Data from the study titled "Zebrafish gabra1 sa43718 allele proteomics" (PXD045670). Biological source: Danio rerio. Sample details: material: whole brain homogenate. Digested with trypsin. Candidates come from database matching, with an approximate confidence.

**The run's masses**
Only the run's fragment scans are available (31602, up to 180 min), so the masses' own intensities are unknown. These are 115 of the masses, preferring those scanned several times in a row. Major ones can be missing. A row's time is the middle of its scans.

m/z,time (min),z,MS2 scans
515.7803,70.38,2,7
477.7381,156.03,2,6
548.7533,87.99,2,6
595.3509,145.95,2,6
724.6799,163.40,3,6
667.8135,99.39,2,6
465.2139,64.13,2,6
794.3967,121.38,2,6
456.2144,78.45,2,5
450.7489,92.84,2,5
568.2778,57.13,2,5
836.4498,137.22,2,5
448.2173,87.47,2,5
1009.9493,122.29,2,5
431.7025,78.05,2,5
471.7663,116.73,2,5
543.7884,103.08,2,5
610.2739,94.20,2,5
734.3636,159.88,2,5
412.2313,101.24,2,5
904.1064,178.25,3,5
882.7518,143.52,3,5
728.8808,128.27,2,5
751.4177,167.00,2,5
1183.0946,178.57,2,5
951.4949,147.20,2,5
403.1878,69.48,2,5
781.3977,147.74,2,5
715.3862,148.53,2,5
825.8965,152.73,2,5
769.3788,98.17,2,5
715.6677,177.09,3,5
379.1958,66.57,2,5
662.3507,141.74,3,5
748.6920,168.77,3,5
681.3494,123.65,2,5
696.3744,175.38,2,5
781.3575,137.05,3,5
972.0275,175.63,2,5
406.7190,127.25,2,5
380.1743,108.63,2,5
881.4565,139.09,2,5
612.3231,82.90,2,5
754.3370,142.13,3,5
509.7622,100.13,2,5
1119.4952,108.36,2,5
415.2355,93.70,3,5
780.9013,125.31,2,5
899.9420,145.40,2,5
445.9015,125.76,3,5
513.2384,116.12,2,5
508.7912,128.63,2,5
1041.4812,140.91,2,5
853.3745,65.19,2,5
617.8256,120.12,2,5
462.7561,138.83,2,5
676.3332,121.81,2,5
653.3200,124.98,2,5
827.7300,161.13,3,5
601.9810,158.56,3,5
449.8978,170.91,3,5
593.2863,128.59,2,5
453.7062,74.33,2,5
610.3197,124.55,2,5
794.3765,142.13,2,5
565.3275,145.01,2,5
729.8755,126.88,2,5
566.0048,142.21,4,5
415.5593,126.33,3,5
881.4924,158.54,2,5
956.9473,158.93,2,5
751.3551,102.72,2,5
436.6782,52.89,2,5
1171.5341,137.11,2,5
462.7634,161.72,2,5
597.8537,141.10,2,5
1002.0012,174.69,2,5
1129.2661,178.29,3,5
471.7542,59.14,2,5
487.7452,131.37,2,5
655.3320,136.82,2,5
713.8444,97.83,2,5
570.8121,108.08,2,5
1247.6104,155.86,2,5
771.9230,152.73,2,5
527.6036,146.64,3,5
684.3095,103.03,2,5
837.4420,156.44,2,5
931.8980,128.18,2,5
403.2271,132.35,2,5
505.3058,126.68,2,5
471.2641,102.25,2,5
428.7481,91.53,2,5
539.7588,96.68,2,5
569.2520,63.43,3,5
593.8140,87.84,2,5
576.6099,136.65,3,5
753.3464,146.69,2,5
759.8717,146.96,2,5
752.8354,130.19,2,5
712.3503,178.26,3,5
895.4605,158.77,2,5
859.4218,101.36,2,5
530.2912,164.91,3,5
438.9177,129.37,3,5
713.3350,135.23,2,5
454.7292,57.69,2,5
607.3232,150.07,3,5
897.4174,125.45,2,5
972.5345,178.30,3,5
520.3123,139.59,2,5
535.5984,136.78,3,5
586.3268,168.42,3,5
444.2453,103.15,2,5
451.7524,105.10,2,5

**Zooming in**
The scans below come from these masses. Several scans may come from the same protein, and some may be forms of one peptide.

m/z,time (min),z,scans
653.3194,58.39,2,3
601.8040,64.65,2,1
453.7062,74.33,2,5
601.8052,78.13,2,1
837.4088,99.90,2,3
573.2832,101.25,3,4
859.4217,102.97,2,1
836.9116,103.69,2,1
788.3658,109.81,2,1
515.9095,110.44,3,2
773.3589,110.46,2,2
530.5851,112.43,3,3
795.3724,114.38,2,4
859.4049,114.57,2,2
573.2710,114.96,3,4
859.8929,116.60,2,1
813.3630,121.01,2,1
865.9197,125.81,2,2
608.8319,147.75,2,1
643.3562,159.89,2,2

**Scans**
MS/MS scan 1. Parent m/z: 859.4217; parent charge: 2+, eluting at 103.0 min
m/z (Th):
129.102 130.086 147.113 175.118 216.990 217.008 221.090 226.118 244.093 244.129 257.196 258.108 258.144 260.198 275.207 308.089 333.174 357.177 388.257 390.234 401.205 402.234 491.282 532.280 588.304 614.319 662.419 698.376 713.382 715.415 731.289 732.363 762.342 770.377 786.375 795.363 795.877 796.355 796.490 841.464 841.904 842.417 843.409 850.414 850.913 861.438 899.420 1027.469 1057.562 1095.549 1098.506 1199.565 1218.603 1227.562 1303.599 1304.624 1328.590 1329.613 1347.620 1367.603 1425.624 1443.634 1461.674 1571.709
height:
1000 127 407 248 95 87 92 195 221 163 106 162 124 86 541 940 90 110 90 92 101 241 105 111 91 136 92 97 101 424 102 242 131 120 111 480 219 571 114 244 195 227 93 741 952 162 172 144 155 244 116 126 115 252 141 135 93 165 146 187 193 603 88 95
Potential peptides:
- ENALDRAEQAETDKK, 0.98
Protein: Tropomyosin alpha-1 chain (tpma, P13104)
What each peak is: 129.10 -> y1-H2O, 130.09 -> y1-NH3, 147.11 -> y1, 244.09 -> b2, 257.20 -> y2-H2O, 275.21 -> y2, 390.23 -> y3, 401.21 -> y7-H2O++, 491.28 -> y4, 588.30 -> y10++, 770.38 -> b7, 850.41 -> prec-H2O++, 850.91 -> prec-NH3++, 899.42 -> b8, 1098.51 -> b10, 1199.57 -> a11, 1227.56 -> b11, 1425.62 -> b13-H2O, 1443.63 -> b13

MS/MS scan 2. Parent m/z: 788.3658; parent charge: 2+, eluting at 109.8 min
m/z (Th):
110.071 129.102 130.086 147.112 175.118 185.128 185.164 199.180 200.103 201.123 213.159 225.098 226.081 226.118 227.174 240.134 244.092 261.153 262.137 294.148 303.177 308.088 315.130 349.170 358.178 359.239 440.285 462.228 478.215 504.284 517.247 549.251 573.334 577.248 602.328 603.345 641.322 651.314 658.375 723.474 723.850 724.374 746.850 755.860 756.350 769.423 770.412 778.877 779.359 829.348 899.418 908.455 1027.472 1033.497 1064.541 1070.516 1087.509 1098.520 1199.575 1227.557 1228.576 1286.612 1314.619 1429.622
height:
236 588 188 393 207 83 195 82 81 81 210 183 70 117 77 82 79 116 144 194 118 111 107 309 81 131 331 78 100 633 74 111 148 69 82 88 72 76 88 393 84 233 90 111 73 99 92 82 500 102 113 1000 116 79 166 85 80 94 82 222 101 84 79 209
Potential peptides:
- ENAIDRAEQAESDK, 0.99
Protein: a variant or close relative of Tropomyosin alpha-1 chain (tpma, P13104)
What each peak is: 129.10 -> y1-H2O, 130.09 -> y1-NH3, 147.11 -> y1, 226.08 -> b2-H2O, 244.09 -> b2, 262.14 -> y2, 315.13 -> b3, 349.17 -> y3, 478.22 -> y4, 517.25 -> y9++, 549.25 -> y5, 723.85 -> y13++, 779.36 -> prec-H2O++, 899.42 -> b8, 1027.47 -> b9, 1033.50 -> y9, 1070.52 -> a10, 1098.52 -> b10, 1227.56 -> b11, 1314.62 -> y12-H2O, 1429.62 -> b13

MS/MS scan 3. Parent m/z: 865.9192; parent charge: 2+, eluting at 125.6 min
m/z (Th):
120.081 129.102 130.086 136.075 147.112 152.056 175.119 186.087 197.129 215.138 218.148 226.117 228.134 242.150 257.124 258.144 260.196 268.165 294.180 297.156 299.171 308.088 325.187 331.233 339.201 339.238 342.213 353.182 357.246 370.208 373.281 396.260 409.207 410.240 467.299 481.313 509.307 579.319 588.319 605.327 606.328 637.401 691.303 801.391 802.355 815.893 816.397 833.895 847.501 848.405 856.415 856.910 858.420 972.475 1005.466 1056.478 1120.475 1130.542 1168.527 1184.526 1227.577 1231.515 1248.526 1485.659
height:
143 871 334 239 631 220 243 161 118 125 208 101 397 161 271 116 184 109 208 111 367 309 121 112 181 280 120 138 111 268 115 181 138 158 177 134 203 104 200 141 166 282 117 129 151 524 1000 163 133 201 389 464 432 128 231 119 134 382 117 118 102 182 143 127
Potential peptides:
- INAAIQDM[Oxidation]PENEEIK, 0.99
Protein: CDK5 regulatory subunit-associated protein 3 (cdk5rap3, Q6IQA6)
What each peak is: 129.10 -> y1-H2O, 130.09 -> y1-NH3, 147.11 -> y1, 228.13 -> b2, 257.12 -> internal-NAA, 260.20 -> y2, 299.17 -> b3, 342.21 -> a4, 353.18 -> b4-NH3, 370.21 -> b4, 856.91 -> prec-H2O++, 858.42 -> y7, 1005.47 -> y8, 1056.48 -> y9-CH4SO, 1120.48 -> y9, 1231.52 -> y10-NH3, 1248.53 -> y10

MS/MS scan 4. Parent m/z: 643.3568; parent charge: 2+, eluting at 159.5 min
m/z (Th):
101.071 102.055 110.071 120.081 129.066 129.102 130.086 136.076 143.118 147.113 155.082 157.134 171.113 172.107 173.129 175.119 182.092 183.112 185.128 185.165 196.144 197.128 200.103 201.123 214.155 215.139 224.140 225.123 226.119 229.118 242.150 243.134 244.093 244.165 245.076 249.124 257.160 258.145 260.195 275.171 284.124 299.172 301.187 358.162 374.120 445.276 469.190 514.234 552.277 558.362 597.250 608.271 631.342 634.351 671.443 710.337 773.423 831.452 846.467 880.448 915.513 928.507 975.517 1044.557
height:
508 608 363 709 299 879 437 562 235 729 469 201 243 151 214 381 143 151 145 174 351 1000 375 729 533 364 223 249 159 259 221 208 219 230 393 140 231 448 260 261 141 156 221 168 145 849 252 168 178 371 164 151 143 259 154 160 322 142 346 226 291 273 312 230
Potential peptides:
- QLEDELLGLQK, 0.99
Protein: a variant or close relative of Tropomyosin alpha-1 chain (tpma, P13104)
What each peak is: 101.07 -> a1, 102.06 -> imm. E, 129.10 -> y1-H2O, 130.09 -> y1-NH3, 147.11 -> y1, 214.16 -> a2, 224.14 -> b2-H2O, 225.12 -> b2-NH3, 242.15 -> b2, 257.16 -> y2-H2O, 258.15 -> y2-NH3, 275.17 -> y2, 299.17 -> internal-GLQ, 358.16 -> internal-LED, 374.12 -> internal-EDE, 445.28 -> y4, 469.19 -> b4-NH3, 558.36 -> y5, 597.25 -> b5-H2O, 634.35 -> prec-H2O++, 671.44 -> y6, 710.34 -> b6-H2O, 880.45 -> b8-H2O, 915.51 -> y8, 1044.56 -> y9

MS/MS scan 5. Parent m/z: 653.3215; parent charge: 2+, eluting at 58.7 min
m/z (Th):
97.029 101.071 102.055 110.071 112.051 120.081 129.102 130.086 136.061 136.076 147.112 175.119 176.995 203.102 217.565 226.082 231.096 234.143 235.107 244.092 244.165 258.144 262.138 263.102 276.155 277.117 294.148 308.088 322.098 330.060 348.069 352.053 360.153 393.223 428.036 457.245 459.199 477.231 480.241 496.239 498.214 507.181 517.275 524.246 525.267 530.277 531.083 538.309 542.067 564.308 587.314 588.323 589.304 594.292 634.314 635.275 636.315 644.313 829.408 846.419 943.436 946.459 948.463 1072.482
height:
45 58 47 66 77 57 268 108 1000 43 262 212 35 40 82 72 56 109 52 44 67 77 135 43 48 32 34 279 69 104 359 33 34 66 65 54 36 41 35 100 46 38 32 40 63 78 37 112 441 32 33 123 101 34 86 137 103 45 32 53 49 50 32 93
Potential peptides:
- TEERAELNESK, 0.90
Protein: a variant or close relative of Tropomyosin alpha-1 chain (tpma, P13104)
What each peak is: 102.06 -> imm. E, 129.10 -> y1-H2O, 130.09 -> y1-NH3, 147.11 -> y1, 203.10 -> a2, 231.10 -> b2, 234.14 -> y2, 294.15 -> b5++, 477.23 -> y4, 594.29 -> y10-NH3++, 644.31 -> prec-H2O++, 829.41 -> b7, 943.44 -> b8, 1072.48 -> b9

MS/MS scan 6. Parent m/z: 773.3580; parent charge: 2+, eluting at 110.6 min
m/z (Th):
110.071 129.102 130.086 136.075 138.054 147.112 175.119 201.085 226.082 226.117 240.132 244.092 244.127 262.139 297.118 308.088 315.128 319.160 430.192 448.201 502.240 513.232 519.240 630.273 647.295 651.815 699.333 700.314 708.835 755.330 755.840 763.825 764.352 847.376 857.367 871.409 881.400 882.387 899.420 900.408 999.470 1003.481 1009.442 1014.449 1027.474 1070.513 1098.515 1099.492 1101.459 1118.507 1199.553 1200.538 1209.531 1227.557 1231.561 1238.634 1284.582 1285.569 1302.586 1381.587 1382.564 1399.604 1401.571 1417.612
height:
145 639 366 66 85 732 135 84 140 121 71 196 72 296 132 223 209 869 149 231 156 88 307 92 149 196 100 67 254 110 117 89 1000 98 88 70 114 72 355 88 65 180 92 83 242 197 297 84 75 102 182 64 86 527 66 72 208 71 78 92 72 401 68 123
Potential peptides:
- ENALDRAEQAEGDK, 0.99
Protein: a variant or close relative of Tropomyosin alpha-1 chain (tpma, P13104)
What each peak is: 129.10 -> y1-H2O, 130.09 -> y1-NH3, 147.11 -> y1, 201.09 -> internal-AE, 226.08 -> b2-H2O, 244.09 -> b2, 244.13 -> y2-H2O, 262.14 -> y2, 297.12 -> b3-H2O, 315.13 -> b3, 319.16 -> y3, 430.19 -> y4-H2O, 448.20 -> y4, 502.24 -> y9++, 519.24 -> y5, 630.27 -> y6-NH3, 647.30 -> y6, 651.82 -> y12++, 699.33 -> b6, 708.84 -> y13++, 764.35 -> prec-H2O++, 847.38 -> y8, 881.40 -> b8-H2O, 882.39 -> b8-NH3, 899.42 -> b8, 1003.48 -> y9, 1027.47 -> b9, 1070.51 -> a10, 1098.52 -> b10, 1118.51 -> y10, 1199.55 -> a11, 1209.53 -> b11-H2O, 1227.56 -> b11, 1284.58 -> b12, 1381.59 -> b13-H2O, 1382.56 -> b13-NH3, 1399.60 -> b13

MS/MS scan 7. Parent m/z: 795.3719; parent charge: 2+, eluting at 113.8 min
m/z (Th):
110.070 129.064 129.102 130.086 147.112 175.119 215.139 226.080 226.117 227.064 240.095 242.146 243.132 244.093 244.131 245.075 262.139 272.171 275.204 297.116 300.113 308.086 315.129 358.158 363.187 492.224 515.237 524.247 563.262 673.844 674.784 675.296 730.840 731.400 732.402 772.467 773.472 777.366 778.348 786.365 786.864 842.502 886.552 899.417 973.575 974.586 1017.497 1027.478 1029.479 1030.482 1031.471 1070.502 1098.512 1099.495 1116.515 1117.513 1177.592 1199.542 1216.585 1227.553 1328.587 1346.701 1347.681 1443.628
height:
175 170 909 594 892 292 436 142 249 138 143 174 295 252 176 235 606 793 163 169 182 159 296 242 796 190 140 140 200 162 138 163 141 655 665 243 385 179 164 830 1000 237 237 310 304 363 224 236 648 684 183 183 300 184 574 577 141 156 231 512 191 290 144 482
Against scan 1, this peptide measures about 128.10 Da lighter. Shared peaks include that scan's b2, b8, b10, b11, b13 and y1. Moved by the same mass, divided by the ion's charge: that scan's y3 to 262.14 (y2 here), y4 to 363.19 (y3 here), y10++ to 524.25 (y9++ here).
Potential peptides:
- ENALDRAEQAETDK, 0.99
Protein: Tropomyosin alpha-1 chain (tpma, P13104)
What each peak is: 129.10 -> y1-H2O, 130.09 -> y1-NH3, 147.11 -> y1, 226.08 -> b2-H2O, 227.06 -> b2-NH3, 244.09 -> b2, 244.13 -> y2-H2O, 262.14 -> y2, 297.12 -> b3-H2O, 315.13 -> b3, 363.19 -> y3, 492.22 -> y4, 524.25 -> y9++, 563.26 -> y5, 730.84 -> y13++, 786.37 -> prec-H2O++, 786.86 -> prec-NH3++, 899.42 -> b8, 1027.48 -> b9, 1029.48 -> y9-H2O, 1030.48 -> y9-NH3, 1098.51 -> b10, 1227.55 -> b11, 1328.59 -> b12, 1443.63 -> b13

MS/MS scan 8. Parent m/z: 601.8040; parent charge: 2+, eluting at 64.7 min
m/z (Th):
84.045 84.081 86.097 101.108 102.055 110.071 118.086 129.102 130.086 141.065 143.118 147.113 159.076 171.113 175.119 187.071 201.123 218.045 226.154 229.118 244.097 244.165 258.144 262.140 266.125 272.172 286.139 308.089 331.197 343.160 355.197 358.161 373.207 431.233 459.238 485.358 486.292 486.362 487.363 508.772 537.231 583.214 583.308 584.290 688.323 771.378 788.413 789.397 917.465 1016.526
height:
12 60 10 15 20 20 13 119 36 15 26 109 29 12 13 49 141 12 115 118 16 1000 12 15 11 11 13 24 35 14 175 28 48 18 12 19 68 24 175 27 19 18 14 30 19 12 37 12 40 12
Potential peptides:
- GEVEQERIDK, 0.90
Protein: Plasma membrane calcium-transporting ATPase 2 isoform X1 (atp2b2, A0AC58GQM3)
What each peak is: 84.05 -> imm. E-H2O, 84.08 -> imm. K-NH3, 86.10 -> imm. L/I, 101.11 -> imm. K, 102.06 -> imm. E, 129.10 -> y1-H2O, 130.09 -> y1-NH3, 147.11 -> y1, 159.08 -> a2, 187.07 -> b2, 258.14 -> a3, 262.14 -> y2, 286.14 -> b3, 459.24 -> y7++, 508.77 -> y8++, 917.47 -> y7, 1016.53 -> y8

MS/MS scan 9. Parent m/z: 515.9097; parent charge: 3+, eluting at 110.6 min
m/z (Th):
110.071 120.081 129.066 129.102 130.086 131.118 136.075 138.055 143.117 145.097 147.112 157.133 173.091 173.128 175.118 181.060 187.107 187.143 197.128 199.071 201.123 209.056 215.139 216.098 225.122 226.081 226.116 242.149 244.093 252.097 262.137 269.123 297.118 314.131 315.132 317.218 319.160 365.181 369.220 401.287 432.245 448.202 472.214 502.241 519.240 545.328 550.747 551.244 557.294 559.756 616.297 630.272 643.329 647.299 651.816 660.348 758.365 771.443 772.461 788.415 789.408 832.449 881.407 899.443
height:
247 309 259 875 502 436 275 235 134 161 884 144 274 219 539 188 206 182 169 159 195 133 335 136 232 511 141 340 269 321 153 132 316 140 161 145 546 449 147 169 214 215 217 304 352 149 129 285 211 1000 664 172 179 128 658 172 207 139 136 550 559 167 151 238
The same neutral mass as scan 6, in a different charge state and at about the same time. The peaks in common include scan 6's y1, y2, y3, y4, y5, y6, y9++ and y12++.
Potential peptides:
- ENALDRAEQAEGDK, 0.99
Protein: a variant or close relative of Tropomyosin alpha-1 chain (tpma, P13104)
What each peak is: 129.10 -> y1-H2O, 130.09 -> y1-NH3, 147.11 -> y1, 216.10 -> a2, 226.08 -> b2-H2O, 244.09 -> b2, 262.14 -> y2, 297.12 -> b3-H2O, 315.13 -> b3, 319.16 -> y3, 448.20 -> y4, 472.21 -> internal-DRAE, 502.24 -> y9++, 519.24 -> y5, 550.75 -> y10-H2O++, 551.24 -> y10-NH3++, 559.76 -> y10++, 616.30 -> y11++, 630.27 -> y6-NH3, 647.30 -> y6, 651.82 -> y12++, 881.41 -> b8-H2O
Likely interfering peptide: LQNEIDAVK (2+, m/z 515.28): 242.15 -> b2, 317.22 -> y3, 432.25 -> y4, 545.33 -> y5, 788.42 -> y7

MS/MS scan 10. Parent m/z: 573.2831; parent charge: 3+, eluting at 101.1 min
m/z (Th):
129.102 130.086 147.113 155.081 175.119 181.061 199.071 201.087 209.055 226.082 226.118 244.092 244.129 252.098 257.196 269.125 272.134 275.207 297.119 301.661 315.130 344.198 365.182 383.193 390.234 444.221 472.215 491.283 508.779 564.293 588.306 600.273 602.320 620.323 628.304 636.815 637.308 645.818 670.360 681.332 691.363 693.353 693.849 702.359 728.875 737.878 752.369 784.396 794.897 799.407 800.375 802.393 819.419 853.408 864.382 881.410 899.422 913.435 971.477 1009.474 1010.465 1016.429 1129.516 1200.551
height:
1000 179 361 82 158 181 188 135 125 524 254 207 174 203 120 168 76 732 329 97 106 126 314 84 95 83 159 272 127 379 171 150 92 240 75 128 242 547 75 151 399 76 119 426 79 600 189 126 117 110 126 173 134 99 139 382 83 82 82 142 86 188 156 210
Same neutral mass as scan 1, at another charge, but 2 min earlier. Shared peaks include scan 1's b2, b8, y1, y2, y3, y4 and y10++.
Potential peptides:
- ENALDRAEQAETDKK, 0.99
Protein: Tropomyosin alpha-1 chain (tpma, P13104)
What each peak is: 129.10 -> y1-H2O, 130.09 -> y1-NH3, 147.11 -> y1, 201.09 -> internal-AE, 226.08 -> b2-H2O, 244.09 -> b2, 244.13 -> internal-DK, 257.20 -> y2-H2O, 272.13 -> internal-DR, 275.21 -> y2, 297.12 -> b3-H2O, 301.66 -> y5-H2O++, 315.13 -> b3, 390.23 -> y3, 472.22 -> internal-DRAE, 491.28 -> y4, 588.31 -> y10++, 602.32 -> y5-H2O, 620.32 -> y5, 636.82 -> y11-H2O++, 637.31 -> y11-NH3++, 645.82 -> y11++, 681.33 -> b6-H2O, 691.36 -> y6, 693.35 -> y12-H2O++, 693.85 -> y12-NH3++, 702.36 -> y12++, 728.88 -> y13-H2O++, 737.88 -> y13++, 752.37 -> b7-H2O, 794.90 -> y14++, 802.39 -> y7-NH3, 819.42 -> y7, 881.41 -> b8-H2O, 899.42 -> b8, 1009.47 -> b9-H2O

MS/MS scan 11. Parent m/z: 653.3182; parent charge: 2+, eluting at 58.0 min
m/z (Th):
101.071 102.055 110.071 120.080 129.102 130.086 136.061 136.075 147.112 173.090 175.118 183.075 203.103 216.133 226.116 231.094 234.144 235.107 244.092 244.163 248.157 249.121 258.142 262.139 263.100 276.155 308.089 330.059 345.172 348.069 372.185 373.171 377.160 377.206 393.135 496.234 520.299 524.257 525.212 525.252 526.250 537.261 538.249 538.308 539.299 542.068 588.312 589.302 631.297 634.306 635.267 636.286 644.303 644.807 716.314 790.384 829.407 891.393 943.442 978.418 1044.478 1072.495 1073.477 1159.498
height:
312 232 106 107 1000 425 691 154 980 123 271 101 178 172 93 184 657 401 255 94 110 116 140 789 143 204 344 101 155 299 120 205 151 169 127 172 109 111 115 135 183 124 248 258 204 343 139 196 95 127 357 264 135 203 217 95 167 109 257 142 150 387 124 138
Same precursor as scan 5. Recurring here: scan 5's b2, b7, b8, b9, y1 and y2.
Potential peptides:
- TEERAELNESK, 0.99
Protein: a variant or close relative of Tropomyosin alpha-1 chain (tpma, P13104)
What each peak is: 102.06 -> imm. E, 129.10 -> y1-H2O, 130.09 -> y1-NH3, 147.11 -> y1, 203.10 -> a2, 216.13 -> y2-H2O, 231.09 -> b2, 234.14 -> y2, 345.17 -> y3-H2O, 644.30 -> prec-H2O++, 644.81 -> prec-NH3++, 716.31 -> b6, 790.38 -> y7, 829.41 -> b7, 943.44 -> b8, 1072.50 -> b9

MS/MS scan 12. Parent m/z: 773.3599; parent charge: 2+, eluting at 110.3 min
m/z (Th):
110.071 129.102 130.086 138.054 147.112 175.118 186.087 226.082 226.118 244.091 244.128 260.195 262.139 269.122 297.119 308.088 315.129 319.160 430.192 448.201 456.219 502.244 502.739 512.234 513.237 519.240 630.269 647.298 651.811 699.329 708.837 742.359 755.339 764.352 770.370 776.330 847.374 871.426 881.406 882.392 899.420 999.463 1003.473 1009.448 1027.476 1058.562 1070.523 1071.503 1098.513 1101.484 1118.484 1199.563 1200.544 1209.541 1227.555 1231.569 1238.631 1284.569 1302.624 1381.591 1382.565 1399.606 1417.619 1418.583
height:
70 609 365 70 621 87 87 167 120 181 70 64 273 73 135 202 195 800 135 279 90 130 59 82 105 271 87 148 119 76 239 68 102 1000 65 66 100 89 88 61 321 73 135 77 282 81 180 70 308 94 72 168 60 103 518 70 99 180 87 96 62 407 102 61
Same neutral mass as scan 9, in a different charge state and at about the same time. Recurring here: scan 9's y1, y2, y3, y4, y5, y6, y9++ and y12++.
Potential peptides:
- ENALDRAEQAEGDK, 0.99
Protein: a variant or close relative of Tropomyosin alpha-1 chain (tpma, P13104)
What each peak is: 129.10 -> y1-H2O, 130.09 -> y1-NH3, 147.11 -> y1, 186.09 -> internal-NA, 226.08 -> b2-H2O, 244.09 -> b2, 244.13 -> y2-H2O, 262.14 -> y2, 297.12 -> b3-H2O, 315.13 -> b3, 319.16 -> y3, 430.19 -> y4-H2O, 448.20 -> y4, 502.24 -> y9++, 519.24 -> y5, 630.27 -> y6-NH3, 647.30 -> y6, 651.81 -> y12++, 708.84 -> y13++, 764.35 -> prec-H2O++, 770.37 -> b7, 776.33 -> y7, 847.37 -> y8, 871.43 -> a8, 881.41 -> b8-H2O, 882.39 -> b8-NH3, 899.42 -> b8, 1003.47 -> y9, 1027.48 -> b9, 1070.52 -> a10, 1098.51 -> b10, 1101.48 -> y10-NH3, 1199.56 -> a11, 1209.54 -> b11-H2O, 1227.56 -> b11, 1284.57 -> b12, 1302.62 -> y12, 1381.59 -> b13-H2O, 1382.57 -> b13-NH3, 1399.61 -> b13

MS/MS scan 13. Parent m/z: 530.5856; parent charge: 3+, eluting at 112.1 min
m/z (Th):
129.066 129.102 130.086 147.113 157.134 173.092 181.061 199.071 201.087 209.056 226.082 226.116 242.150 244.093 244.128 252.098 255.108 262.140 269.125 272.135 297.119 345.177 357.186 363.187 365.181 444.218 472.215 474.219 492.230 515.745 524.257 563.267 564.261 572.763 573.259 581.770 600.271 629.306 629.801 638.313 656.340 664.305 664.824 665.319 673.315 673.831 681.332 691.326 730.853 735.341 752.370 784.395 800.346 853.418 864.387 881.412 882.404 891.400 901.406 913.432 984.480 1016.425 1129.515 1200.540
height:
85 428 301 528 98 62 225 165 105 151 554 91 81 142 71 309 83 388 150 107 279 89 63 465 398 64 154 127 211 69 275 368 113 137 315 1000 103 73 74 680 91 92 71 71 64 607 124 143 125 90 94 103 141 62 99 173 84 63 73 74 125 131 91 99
Same neutral mass as scan 7, at another charge, but 2 min earlier. Recurring here: scan 7's b2, y1, y2, y3, y4, y5, y9++ and y13++.
Potential peptides:
- ENALDRAEQAETDK, 0.99
Protein: Tropomyosin alpha-1 chain (tpma, P13104)
What each peak is: 129.10 -> y1-H2O, 130.09 -> y1-NH3, 147.11 -> y1, 173.09 -> y3-H2O++, 201.09 -> internal-AE, 226.08 -> b2-H2O, 244.09 -> b2, 244.13 -> y2-H2O, 262.14 -> y2, 272.14 -> internal-DR, 297.12 -> b3-H2O, 345.18 -> y3-H2O, 357.19 -> internal-RAE, 363.19 -> y3, 472.22 -> internal-DRAE, 474.22 -> y4-H2O, 492.23 -> y4, 515.75 -> y9-NH3++, 524.26 -> y9++, 563.27 -> y5, 572.76 -> y10-H2O++, 573.26 -> y10-NH3++, 581.77 -> y10++, 629.31 -> y11-H2O++, 629.80 -> y11-NH3++, 638.31 -> y11++, 664.82 -> y12-H2O++, 665.32 -> y12-NH3++, 673.32 -> y6-H2O, 673.83 -> y12++, 681.33 -> b6-H2O, 691.33 -> y6, 730.85 -> y13++, 752.37 -> b7-H2O, 881.41 -> b8-H2O, 891.40 -> y8

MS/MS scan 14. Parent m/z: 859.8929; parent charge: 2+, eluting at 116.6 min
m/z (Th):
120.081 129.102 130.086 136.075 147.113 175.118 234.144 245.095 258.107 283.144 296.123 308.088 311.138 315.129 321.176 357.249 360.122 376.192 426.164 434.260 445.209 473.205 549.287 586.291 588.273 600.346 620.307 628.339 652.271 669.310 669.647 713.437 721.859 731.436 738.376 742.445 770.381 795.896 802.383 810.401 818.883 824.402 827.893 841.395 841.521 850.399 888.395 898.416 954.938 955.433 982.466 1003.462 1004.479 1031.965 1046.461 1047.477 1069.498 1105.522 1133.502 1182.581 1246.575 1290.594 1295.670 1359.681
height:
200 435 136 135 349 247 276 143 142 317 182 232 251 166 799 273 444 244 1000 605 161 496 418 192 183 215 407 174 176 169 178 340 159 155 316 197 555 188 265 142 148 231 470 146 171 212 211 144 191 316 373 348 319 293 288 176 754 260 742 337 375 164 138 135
Potential peptides:
- DPM[Oxidation]LLSGTHVM[Oxidation]EGSGR, 0.99
Protein: Plasma membrane calcium-transporting ATPase 2 isoform X1 (atp2b2, A0AC58GQM3)
What each peak is: 175.12 -> y1, 296.12 -> b3-CH4SO, 360.12 -> b3, 376.19 -> y4, 445.21 -> a4, 473.21 -> b4, 586.29 -> b5, 588.27 -> y6-CH4SO, 652.27 -> y6, 770.38 -> y15-CH4SO++, 802.38 -> y15++, 824.40 -> y8-CH4SO, 827.89 -> prec-CH4SO++, 888.40 -> y8, 982.47 -> y10-CH4SO, 1046.46 -> y10, 1069.50 -> y11-CH4SO, 1133.50 -> y11, 1182.58 -> y12-CH4SO, 1246.58 -> y12, 1295.67 -> y13-CH4SO, 1359.68 -> y13

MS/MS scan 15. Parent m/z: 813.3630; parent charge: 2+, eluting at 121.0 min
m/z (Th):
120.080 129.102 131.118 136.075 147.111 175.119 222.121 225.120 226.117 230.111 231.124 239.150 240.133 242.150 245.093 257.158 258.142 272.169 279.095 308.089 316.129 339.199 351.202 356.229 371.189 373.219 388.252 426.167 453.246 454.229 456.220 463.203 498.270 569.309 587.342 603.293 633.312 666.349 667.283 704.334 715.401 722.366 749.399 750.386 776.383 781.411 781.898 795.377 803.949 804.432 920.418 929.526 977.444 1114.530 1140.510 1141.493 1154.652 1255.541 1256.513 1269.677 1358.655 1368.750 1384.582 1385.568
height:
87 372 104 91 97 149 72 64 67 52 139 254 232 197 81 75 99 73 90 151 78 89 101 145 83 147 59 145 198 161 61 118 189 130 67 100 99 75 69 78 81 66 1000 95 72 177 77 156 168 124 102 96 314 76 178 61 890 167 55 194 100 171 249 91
Potential peptides:
- IQEDYGGTEGLC[Carbamidomethyl]QR, 0.99
Protein: Plasma membrane calcium-transporting ATPase 2 isoform X1 (atp2b2, A0AC58GQM3)
What each peak is: 136.08 -> imm. Y, 175.12 -> y1, 225.12 -> b2-NH3, 242.15 -> b2, 371.19 -> b3, 463.20 -> y3, 633.31 -> y5, 920.42 -> y8, 977.44 -> y9, 1140.51 -> y10, 1255.54 -> y11, 1384.58 -> y12

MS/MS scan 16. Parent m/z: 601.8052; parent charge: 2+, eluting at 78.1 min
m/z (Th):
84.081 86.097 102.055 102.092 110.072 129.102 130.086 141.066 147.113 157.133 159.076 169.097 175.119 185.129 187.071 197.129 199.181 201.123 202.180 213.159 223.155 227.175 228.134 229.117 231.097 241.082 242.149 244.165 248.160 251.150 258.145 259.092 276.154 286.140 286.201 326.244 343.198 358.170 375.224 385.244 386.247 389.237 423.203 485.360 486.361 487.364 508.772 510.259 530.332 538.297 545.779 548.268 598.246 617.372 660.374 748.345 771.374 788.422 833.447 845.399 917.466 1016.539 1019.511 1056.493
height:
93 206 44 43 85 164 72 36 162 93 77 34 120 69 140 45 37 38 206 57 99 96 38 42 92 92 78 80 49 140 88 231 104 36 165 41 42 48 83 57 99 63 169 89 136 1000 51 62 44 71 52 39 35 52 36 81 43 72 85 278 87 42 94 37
Same precursor as scan 8, but 13 min later. Recurring here: scan 8's b2, b3, y1, y7, y8 and y8++.
Potential peptides:
- GEVEQERIDK, 0.99
Protein: Plasma membrane calcium-transporting ATPase 2 isoform X1 (atp2b2, A0AC58GQM3)
What each peak is: 84.08 -> imm. K-NH3, 86.10 -> imm. L/I, 102.06 -> imm. E, 129.10 -> y1-H2O, 130.09 -> y1-NH3, 147.11 -> y1, 159.08 -> a2, 187.07 -> b2, 258.15 -> a3, 286.14 -> b3, 375.22 -> y3, 508.77 -> y8++, 660.37 -> y5, 788.42 -> y6, 917.47 -> y7, 1016.54 -> y8, 1056.49 -> b9

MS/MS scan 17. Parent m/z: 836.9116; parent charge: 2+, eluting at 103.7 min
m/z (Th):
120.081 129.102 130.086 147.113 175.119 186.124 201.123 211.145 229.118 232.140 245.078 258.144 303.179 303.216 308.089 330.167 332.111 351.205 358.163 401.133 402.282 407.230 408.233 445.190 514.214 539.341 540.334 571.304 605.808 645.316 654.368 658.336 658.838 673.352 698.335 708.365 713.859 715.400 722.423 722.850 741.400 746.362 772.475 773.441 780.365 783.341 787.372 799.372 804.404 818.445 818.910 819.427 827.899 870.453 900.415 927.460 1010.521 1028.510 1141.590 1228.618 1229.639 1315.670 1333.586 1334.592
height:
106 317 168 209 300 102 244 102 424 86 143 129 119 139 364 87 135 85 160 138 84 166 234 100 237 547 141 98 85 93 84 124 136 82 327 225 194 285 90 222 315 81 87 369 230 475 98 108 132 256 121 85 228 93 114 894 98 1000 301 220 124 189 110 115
Potential peptides:
- IDESSLTGESDHVRK, 0.99
Protein: Plasma membrane calcium-transporting ATPase 2 isoform X1 (atp2b2, A0AC58GQM3)
What each peak is: 129.10 -> y1-H2O, 130.09 -> y1-NH3, 147.11 -> y1, 201.12 -> a2, 229.12 -> b2, 245.08 -> internal-DE, 303.22 -> y2, 330.17 -> a3, 332.11 -> internal-DES, 358.16 -> b3, 402.28 -> y3, 445.19 -> b4, 514.21 -> b5-H2O, 539.34 -> y4, 571.30 -> y10++, 605.81 -> y11-H2O++, 645.32 -> b6, 654.37 -> y5, 658.34 -> y12++, 658.84 -> y12++ isotope, 713.86 -> y13-H2O++, 722.85 -> y13++, 741.40 -> y6, 746.36 -> b7, 780.37 -> y14++, 827.90 -> prec-H2O++, 870.45 -> y7, 927.46 -> y8, 1010.52 -> y9-H2O, 1028.51 -> y9, 1141.59 -> y10, 1228.62 -> y11, 1315.67 -> y12

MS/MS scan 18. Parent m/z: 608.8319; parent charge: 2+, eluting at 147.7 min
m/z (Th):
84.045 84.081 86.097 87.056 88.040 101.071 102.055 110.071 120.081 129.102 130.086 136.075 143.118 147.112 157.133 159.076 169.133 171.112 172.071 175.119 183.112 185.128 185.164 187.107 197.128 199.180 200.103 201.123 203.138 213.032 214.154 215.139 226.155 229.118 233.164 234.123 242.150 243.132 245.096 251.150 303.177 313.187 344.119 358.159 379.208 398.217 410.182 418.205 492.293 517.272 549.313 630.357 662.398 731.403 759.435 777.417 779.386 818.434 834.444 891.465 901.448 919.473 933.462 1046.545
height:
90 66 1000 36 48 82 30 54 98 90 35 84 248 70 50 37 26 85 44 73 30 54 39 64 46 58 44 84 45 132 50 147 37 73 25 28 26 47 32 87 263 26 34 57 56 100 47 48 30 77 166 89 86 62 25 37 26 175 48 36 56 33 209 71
Potential peptides:
- GIIDSTLVDQR, 0.99
Protein: Plasma membrane calcium-transporting ATPase 2 isoform X1 (atp2b2, A0AC58GQM3)
What each peak is: 84.05 -> imm. Q-NH3, 86.10 -> imm. L/I, 88.04 -> imm. D, 101.07 -> imm. Q, 143.12 -> a2, 171.11 -> b2, 175.12 -> y1, 197.13 -> internal-TL-H2O, 201.12 -> internal-ID-CO, 215.14 -> internal-TL, 229.12 -> internal-ID, 303.18 -> y2, 418.21 -> y3, 517.27 -> y4, 630.36 -> y5, 731.40 -> y6, 818.43 -> y7, 933.46 -> y8, 1046.55 -> y9

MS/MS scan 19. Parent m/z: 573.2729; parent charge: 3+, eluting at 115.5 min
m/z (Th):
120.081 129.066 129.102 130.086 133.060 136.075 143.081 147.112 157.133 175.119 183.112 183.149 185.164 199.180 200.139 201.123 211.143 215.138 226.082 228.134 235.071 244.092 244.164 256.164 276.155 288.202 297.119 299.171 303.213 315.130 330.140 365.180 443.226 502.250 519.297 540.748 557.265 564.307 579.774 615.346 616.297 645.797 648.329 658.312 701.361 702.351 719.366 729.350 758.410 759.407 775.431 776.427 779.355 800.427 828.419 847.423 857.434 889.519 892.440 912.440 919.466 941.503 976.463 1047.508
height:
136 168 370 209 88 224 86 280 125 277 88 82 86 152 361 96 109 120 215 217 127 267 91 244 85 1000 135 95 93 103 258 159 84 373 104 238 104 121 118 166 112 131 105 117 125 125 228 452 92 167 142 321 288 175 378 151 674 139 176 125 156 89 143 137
Potential peptides:
- ENALDQAEQAETDRK, 0.99
Protein: a variant or close relative of Tropomyosin alpha-1 chain (tpma, P13104)
What each peak is: 129.10 -> y1-H2O, 130.09 -> y1-NH3, 147.11 -> y1, 226.08 -> b2-H2O, 244.09 -> b2, 297.12 -> b3-H2O, 299.17 -> internal-NAL, 303.21 -> y2, 315.13 -> b3, 579.77 -> y10-NH3++, 645.80 -> y11++, 648.33 -> y5, 701.36 -> y6-H2O, 719.37 -> y6, 729.35 -> y13-NH3++, 847.42 -> y7, 976.46 -> y8, 1047.51 -> y9
Likely interfering peptide: TSRPDTAVIYNPEEK (3+, m/z 573.96): 276.16 -> y2, 502.25 -> y4, 557.27 -> b5, 658.31 -> b6, 779.36 -> y6, 828.42 -> b8, 892.44 -> y7, 941.50 -> b9

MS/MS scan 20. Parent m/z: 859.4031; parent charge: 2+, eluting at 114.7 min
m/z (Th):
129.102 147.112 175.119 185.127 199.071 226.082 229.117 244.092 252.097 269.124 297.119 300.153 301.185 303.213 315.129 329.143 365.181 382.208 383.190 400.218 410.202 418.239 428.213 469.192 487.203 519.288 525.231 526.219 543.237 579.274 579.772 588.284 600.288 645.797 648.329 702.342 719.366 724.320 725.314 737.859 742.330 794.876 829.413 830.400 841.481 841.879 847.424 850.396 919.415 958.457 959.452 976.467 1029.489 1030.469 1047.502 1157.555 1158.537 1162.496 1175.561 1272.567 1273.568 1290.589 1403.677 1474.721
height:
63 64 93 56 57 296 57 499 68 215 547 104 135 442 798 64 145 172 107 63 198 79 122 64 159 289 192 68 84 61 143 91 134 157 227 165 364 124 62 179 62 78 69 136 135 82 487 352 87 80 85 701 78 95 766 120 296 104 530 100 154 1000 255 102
The same neutral mass as scan 19, at another charge. Recurring here: that scan's y1, y2, y5, y6, y7, y8, y9 and y11++.
Potential peptides:
- ENALDQAEQAETDRK, 0.99
Protein: a variant or close relative of Tropomyosin alpha-1 chain (tpma, P13104)
What each peak is: 129.10 -> y1-H2O, 147.11 -> y1, 185.13 -> internal-AL, 226.08 -> b2-H2O, 229.12 -> internal-LD, 244.09 -> b2, 297.12 -> b3-H2O, 300.15 -> internal-ALD, 303.21 -> y2, 315.13 -> b3, 329.14 -> internal-QAE, 400.22 -> a4, 410.20 -> b4-H2O, 418.24 -> y3, 428.21 -> b4, 519.29 -> y4, 525.23 -> b5-H2O, 543.24 -> b5, 579.27 -> y10-H2O++, 579.77 -> y10-NH3++, 588.28 -> y10++, 645.80 -> y11++, 648.33 -> y5, 702.34 -> y12++, 719.37 -> y6, 724.32 -> b7-H2O, 725.31 -> b7-NH3, 737.86 -> y13++, 742.33 -> b7, 794.88 -> y14++, 829.41 -> y7-H2O, 830.40 -> y7-NH3, 847.42 -> y7, 850.40 -> prec-H2O++, 958.46 -> y8-H2O, 976.47 -> y8, 1029.49 -> y9-H2O, 1030.47 -> y9-NH3, 1047.50 -> y9, 1157.56 -> y10-H2O, 1158.54 -> y10-NH3, 1175.56 -> y10, 1272.57 -> y11-H2O, 1273.57 -> y11-NH3, 1290.59 -> y11, 1403.68 -> y12, 1474.72 -> y13

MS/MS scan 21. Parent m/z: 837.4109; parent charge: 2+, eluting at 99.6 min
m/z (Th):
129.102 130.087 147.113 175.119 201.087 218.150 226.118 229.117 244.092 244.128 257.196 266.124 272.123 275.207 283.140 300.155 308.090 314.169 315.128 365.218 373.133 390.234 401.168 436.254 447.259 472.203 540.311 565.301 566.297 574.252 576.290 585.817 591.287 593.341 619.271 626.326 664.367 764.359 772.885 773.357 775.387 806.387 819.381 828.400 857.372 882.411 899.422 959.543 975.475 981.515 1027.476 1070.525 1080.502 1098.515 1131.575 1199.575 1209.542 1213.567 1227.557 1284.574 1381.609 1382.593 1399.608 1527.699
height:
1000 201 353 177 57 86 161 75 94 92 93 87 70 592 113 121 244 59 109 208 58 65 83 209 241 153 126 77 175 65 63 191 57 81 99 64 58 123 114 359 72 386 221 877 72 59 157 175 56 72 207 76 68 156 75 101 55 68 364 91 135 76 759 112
Against scan 9, the neutral mass is about 128.10 Da heavier. Recurring here: that scan's b2, b3 and y1. Shifted by that mass, divided by the ion's charge: scan 9's y2 to 390.23 (y3 here), y3 to 447.26 (y4 here), y4 to 576.29 (y5 here), y6 to 775.39 (y7 here), y9++ to 566.30 (y10++ here).
Potential peptides:
- ENALDRAEQAEGDKK, 0.99
Protein: a variant or close relative of Tropomyosin alpha-1 chain (tpma, P13104)
What each peak is: 129.10 -> y1-H2O, 130.09 -> y1-NH3, 147.11 -> y1, 201.09 -> internal-AE, 229.12 -> internal-LD, 244.09 -> b2, 244.13 -> internal-DK, 257.20 -> y2-H2O, 275.21 -> y2, 300.16 -> internal-ALD, 315.13 -> b3, 373.13 -> internal-AEGD, 390.23 -> y3, 447.26 -> y4, 566.30 -> y10++, 576.29 -> y5, 764.36 -> b14++, 772.89 -> y14++, 775.39 -> y7, 828.40 -> prec-H2O++, 899.42 -> b8, 975.48 -> y9, 1027.48 -> b9, 1070.53 -> a10, 1080.50 -> b10-H2O, 1098.52 -> b10, 1131.58 -> y10, 1209.54 -> b11-H2O, 1227.56 -> b11, 1284.57 -> b12, 1381.61 -> b13-H2O, 1382.59 -> b13-NH3, 1399.61 -> b13, 1527.70 -> b14

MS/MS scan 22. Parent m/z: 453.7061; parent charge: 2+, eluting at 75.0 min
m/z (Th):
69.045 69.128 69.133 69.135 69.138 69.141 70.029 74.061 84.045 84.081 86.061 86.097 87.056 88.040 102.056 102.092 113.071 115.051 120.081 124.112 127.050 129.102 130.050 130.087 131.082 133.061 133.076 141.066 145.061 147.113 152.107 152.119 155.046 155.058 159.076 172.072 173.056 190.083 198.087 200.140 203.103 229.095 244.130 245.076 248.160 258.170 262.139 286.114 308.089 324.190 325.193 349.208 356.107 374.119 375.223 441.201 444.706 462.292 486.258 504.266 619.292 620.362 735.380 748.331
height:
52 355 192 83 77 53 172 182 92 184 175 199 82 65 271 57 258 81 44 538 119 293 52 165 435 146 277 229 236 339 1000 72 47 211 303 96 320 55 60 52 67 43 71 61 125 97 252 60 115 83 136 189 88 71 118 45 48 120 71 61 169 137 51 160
Potential peptides:
- GTEDELDK, 0.99
Protein: a variant or close relative of Tropomyosin alpha-1 chain (tpma, P13104)
What each peak is: 74.06 -> imm. T, 84.05 -> imm. E-H2O, 84.08 -> imm. K-NH3, 86.10 -> imm. L/I, 88.04 -> imm. D, 102.06 -> imm. E, 129.10 -> y1-H2O, 130.09 -> y1-NH3, 131.08 -> a2, 141.07 -> b2-H2O, 147.11 -> y1, 159.08 -> b2, 244.13 -> y2-H2O, 262.14 -> y2, 356.11 -> internal-EDE-H2O, 374.12 -> internal-EDE, 375.22 -> y3, 486.26 -> y4-H2O, 504.27 -> y4, 619.29 -> y5, 748.33 -> y6

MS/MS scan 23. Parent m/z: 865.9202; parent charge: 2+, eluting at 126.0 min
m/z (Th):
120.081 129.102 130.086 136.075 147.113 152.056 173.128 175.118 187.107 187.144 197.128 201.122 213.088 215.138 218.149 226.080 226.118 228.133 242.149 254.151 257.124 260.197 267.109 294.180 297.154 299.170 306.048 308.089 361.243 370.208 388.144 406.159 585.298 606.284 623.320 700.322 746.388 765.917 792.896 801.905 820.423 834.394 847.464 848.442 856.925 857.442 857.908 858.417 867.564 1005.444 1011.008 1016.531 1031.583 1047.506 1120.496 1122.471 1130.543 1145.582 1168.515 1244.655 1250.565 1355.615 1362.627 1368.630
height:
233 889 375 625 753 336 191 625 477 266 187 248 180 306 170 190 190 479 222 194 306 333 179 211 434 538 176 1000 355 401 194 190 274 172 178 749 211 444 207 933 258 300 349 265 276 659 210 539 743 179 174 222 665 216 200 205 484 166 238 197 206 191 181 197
The same precursor as scan 3 and at about the same time. Shared peaks include scan 3's b2, b3, b4, y1, y2, y7 and y8.
Potential peptides:
- INAAIQDM[Oxidation]PENEEIK, 0.99
Protein: CDK5 regulatory subunit-associated protein 3 (cdk5rap3, Q6IQA6)
What each peak is: 129.10 -> y1-H2O, 130.09 -> y1-NH3, 147.11 -> y1, 228.13 -> b2, 260.20 -> y2, 299.17 -> b3, 370.21 -> b4, 858.42 -> y7, 1005.44 -> y8

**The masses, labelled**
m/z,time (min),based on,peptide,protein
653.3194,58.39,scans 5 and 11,TEERAELNESK,a variant or close relative of tpma
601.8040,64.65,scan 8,GEVEQERIDK,atp2b2
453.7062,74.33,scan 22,GTEDELDK,a variant or close relative of tpma
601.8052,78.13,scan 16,GEVEQERIDK,atp2b2
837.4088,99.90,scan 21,ENALDRAEQAEGDKK,a variant or close relative of tpma
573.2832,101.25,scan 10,ENALDRAEQAETDKK,tpma
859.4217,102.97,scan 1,ENALDRAEQAETDKK,tpma
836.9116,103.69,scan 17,IDESSLTGESDHVRK,atp2b2
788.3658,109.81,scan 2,ENAIDRAEQAESDK,a variant or close relative of tpma
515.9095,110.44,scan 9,ENALDRAEQAEGDK,a variant or close relative of tpma
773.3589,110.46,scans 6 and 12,ENALDRAEQAEGDK,a variant or close relative of tpma
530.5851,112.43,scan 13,ENALDRAEQAETDK,tpma
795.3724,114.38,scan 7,ENALDRAEQAETDK,tpma
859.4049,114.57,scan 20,ENALDQAEQAETDRK,a variant or close relative of tpma
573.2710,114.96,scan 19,ENALDQAEQAETDRK,a variant or close relative of tpma
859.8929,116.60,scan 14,DPM[Oxidation]LLSGTHVM[Oxidation]EGSGR,atp2b2
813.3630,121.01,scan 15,IQEDYGGTEGLC[Carbamidomethyl]QR,atp2b2
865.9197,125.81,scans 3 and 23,INAAIQDM[Oxidation]PENEEIK,cdk5rap3
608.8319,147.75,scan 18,GIIDSTLVDQR,atp2b2
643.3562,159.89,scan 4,QLEDELLGLQK,a variant or close relative of tpma

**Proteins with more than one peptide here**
- Scans 1, 2, 4, 5, 6, 7, 9, 10, 11, 12, 13, 19, 20, 21 and 22: 9 peptides of Tropomyosin alpha-1 chain (tpma, P13104) or of its close relatives.
- Scans 8, 14, 15, 16, 17 and 18: 5 peptides of Plasma membrane calcium-transporting ATPase 2 isoform X1 (atp2b2, A0AC58GQM3). These scans cover residues 46-59, 237-251, 256-271, 785-794 and 816-826 of its 1256 residues.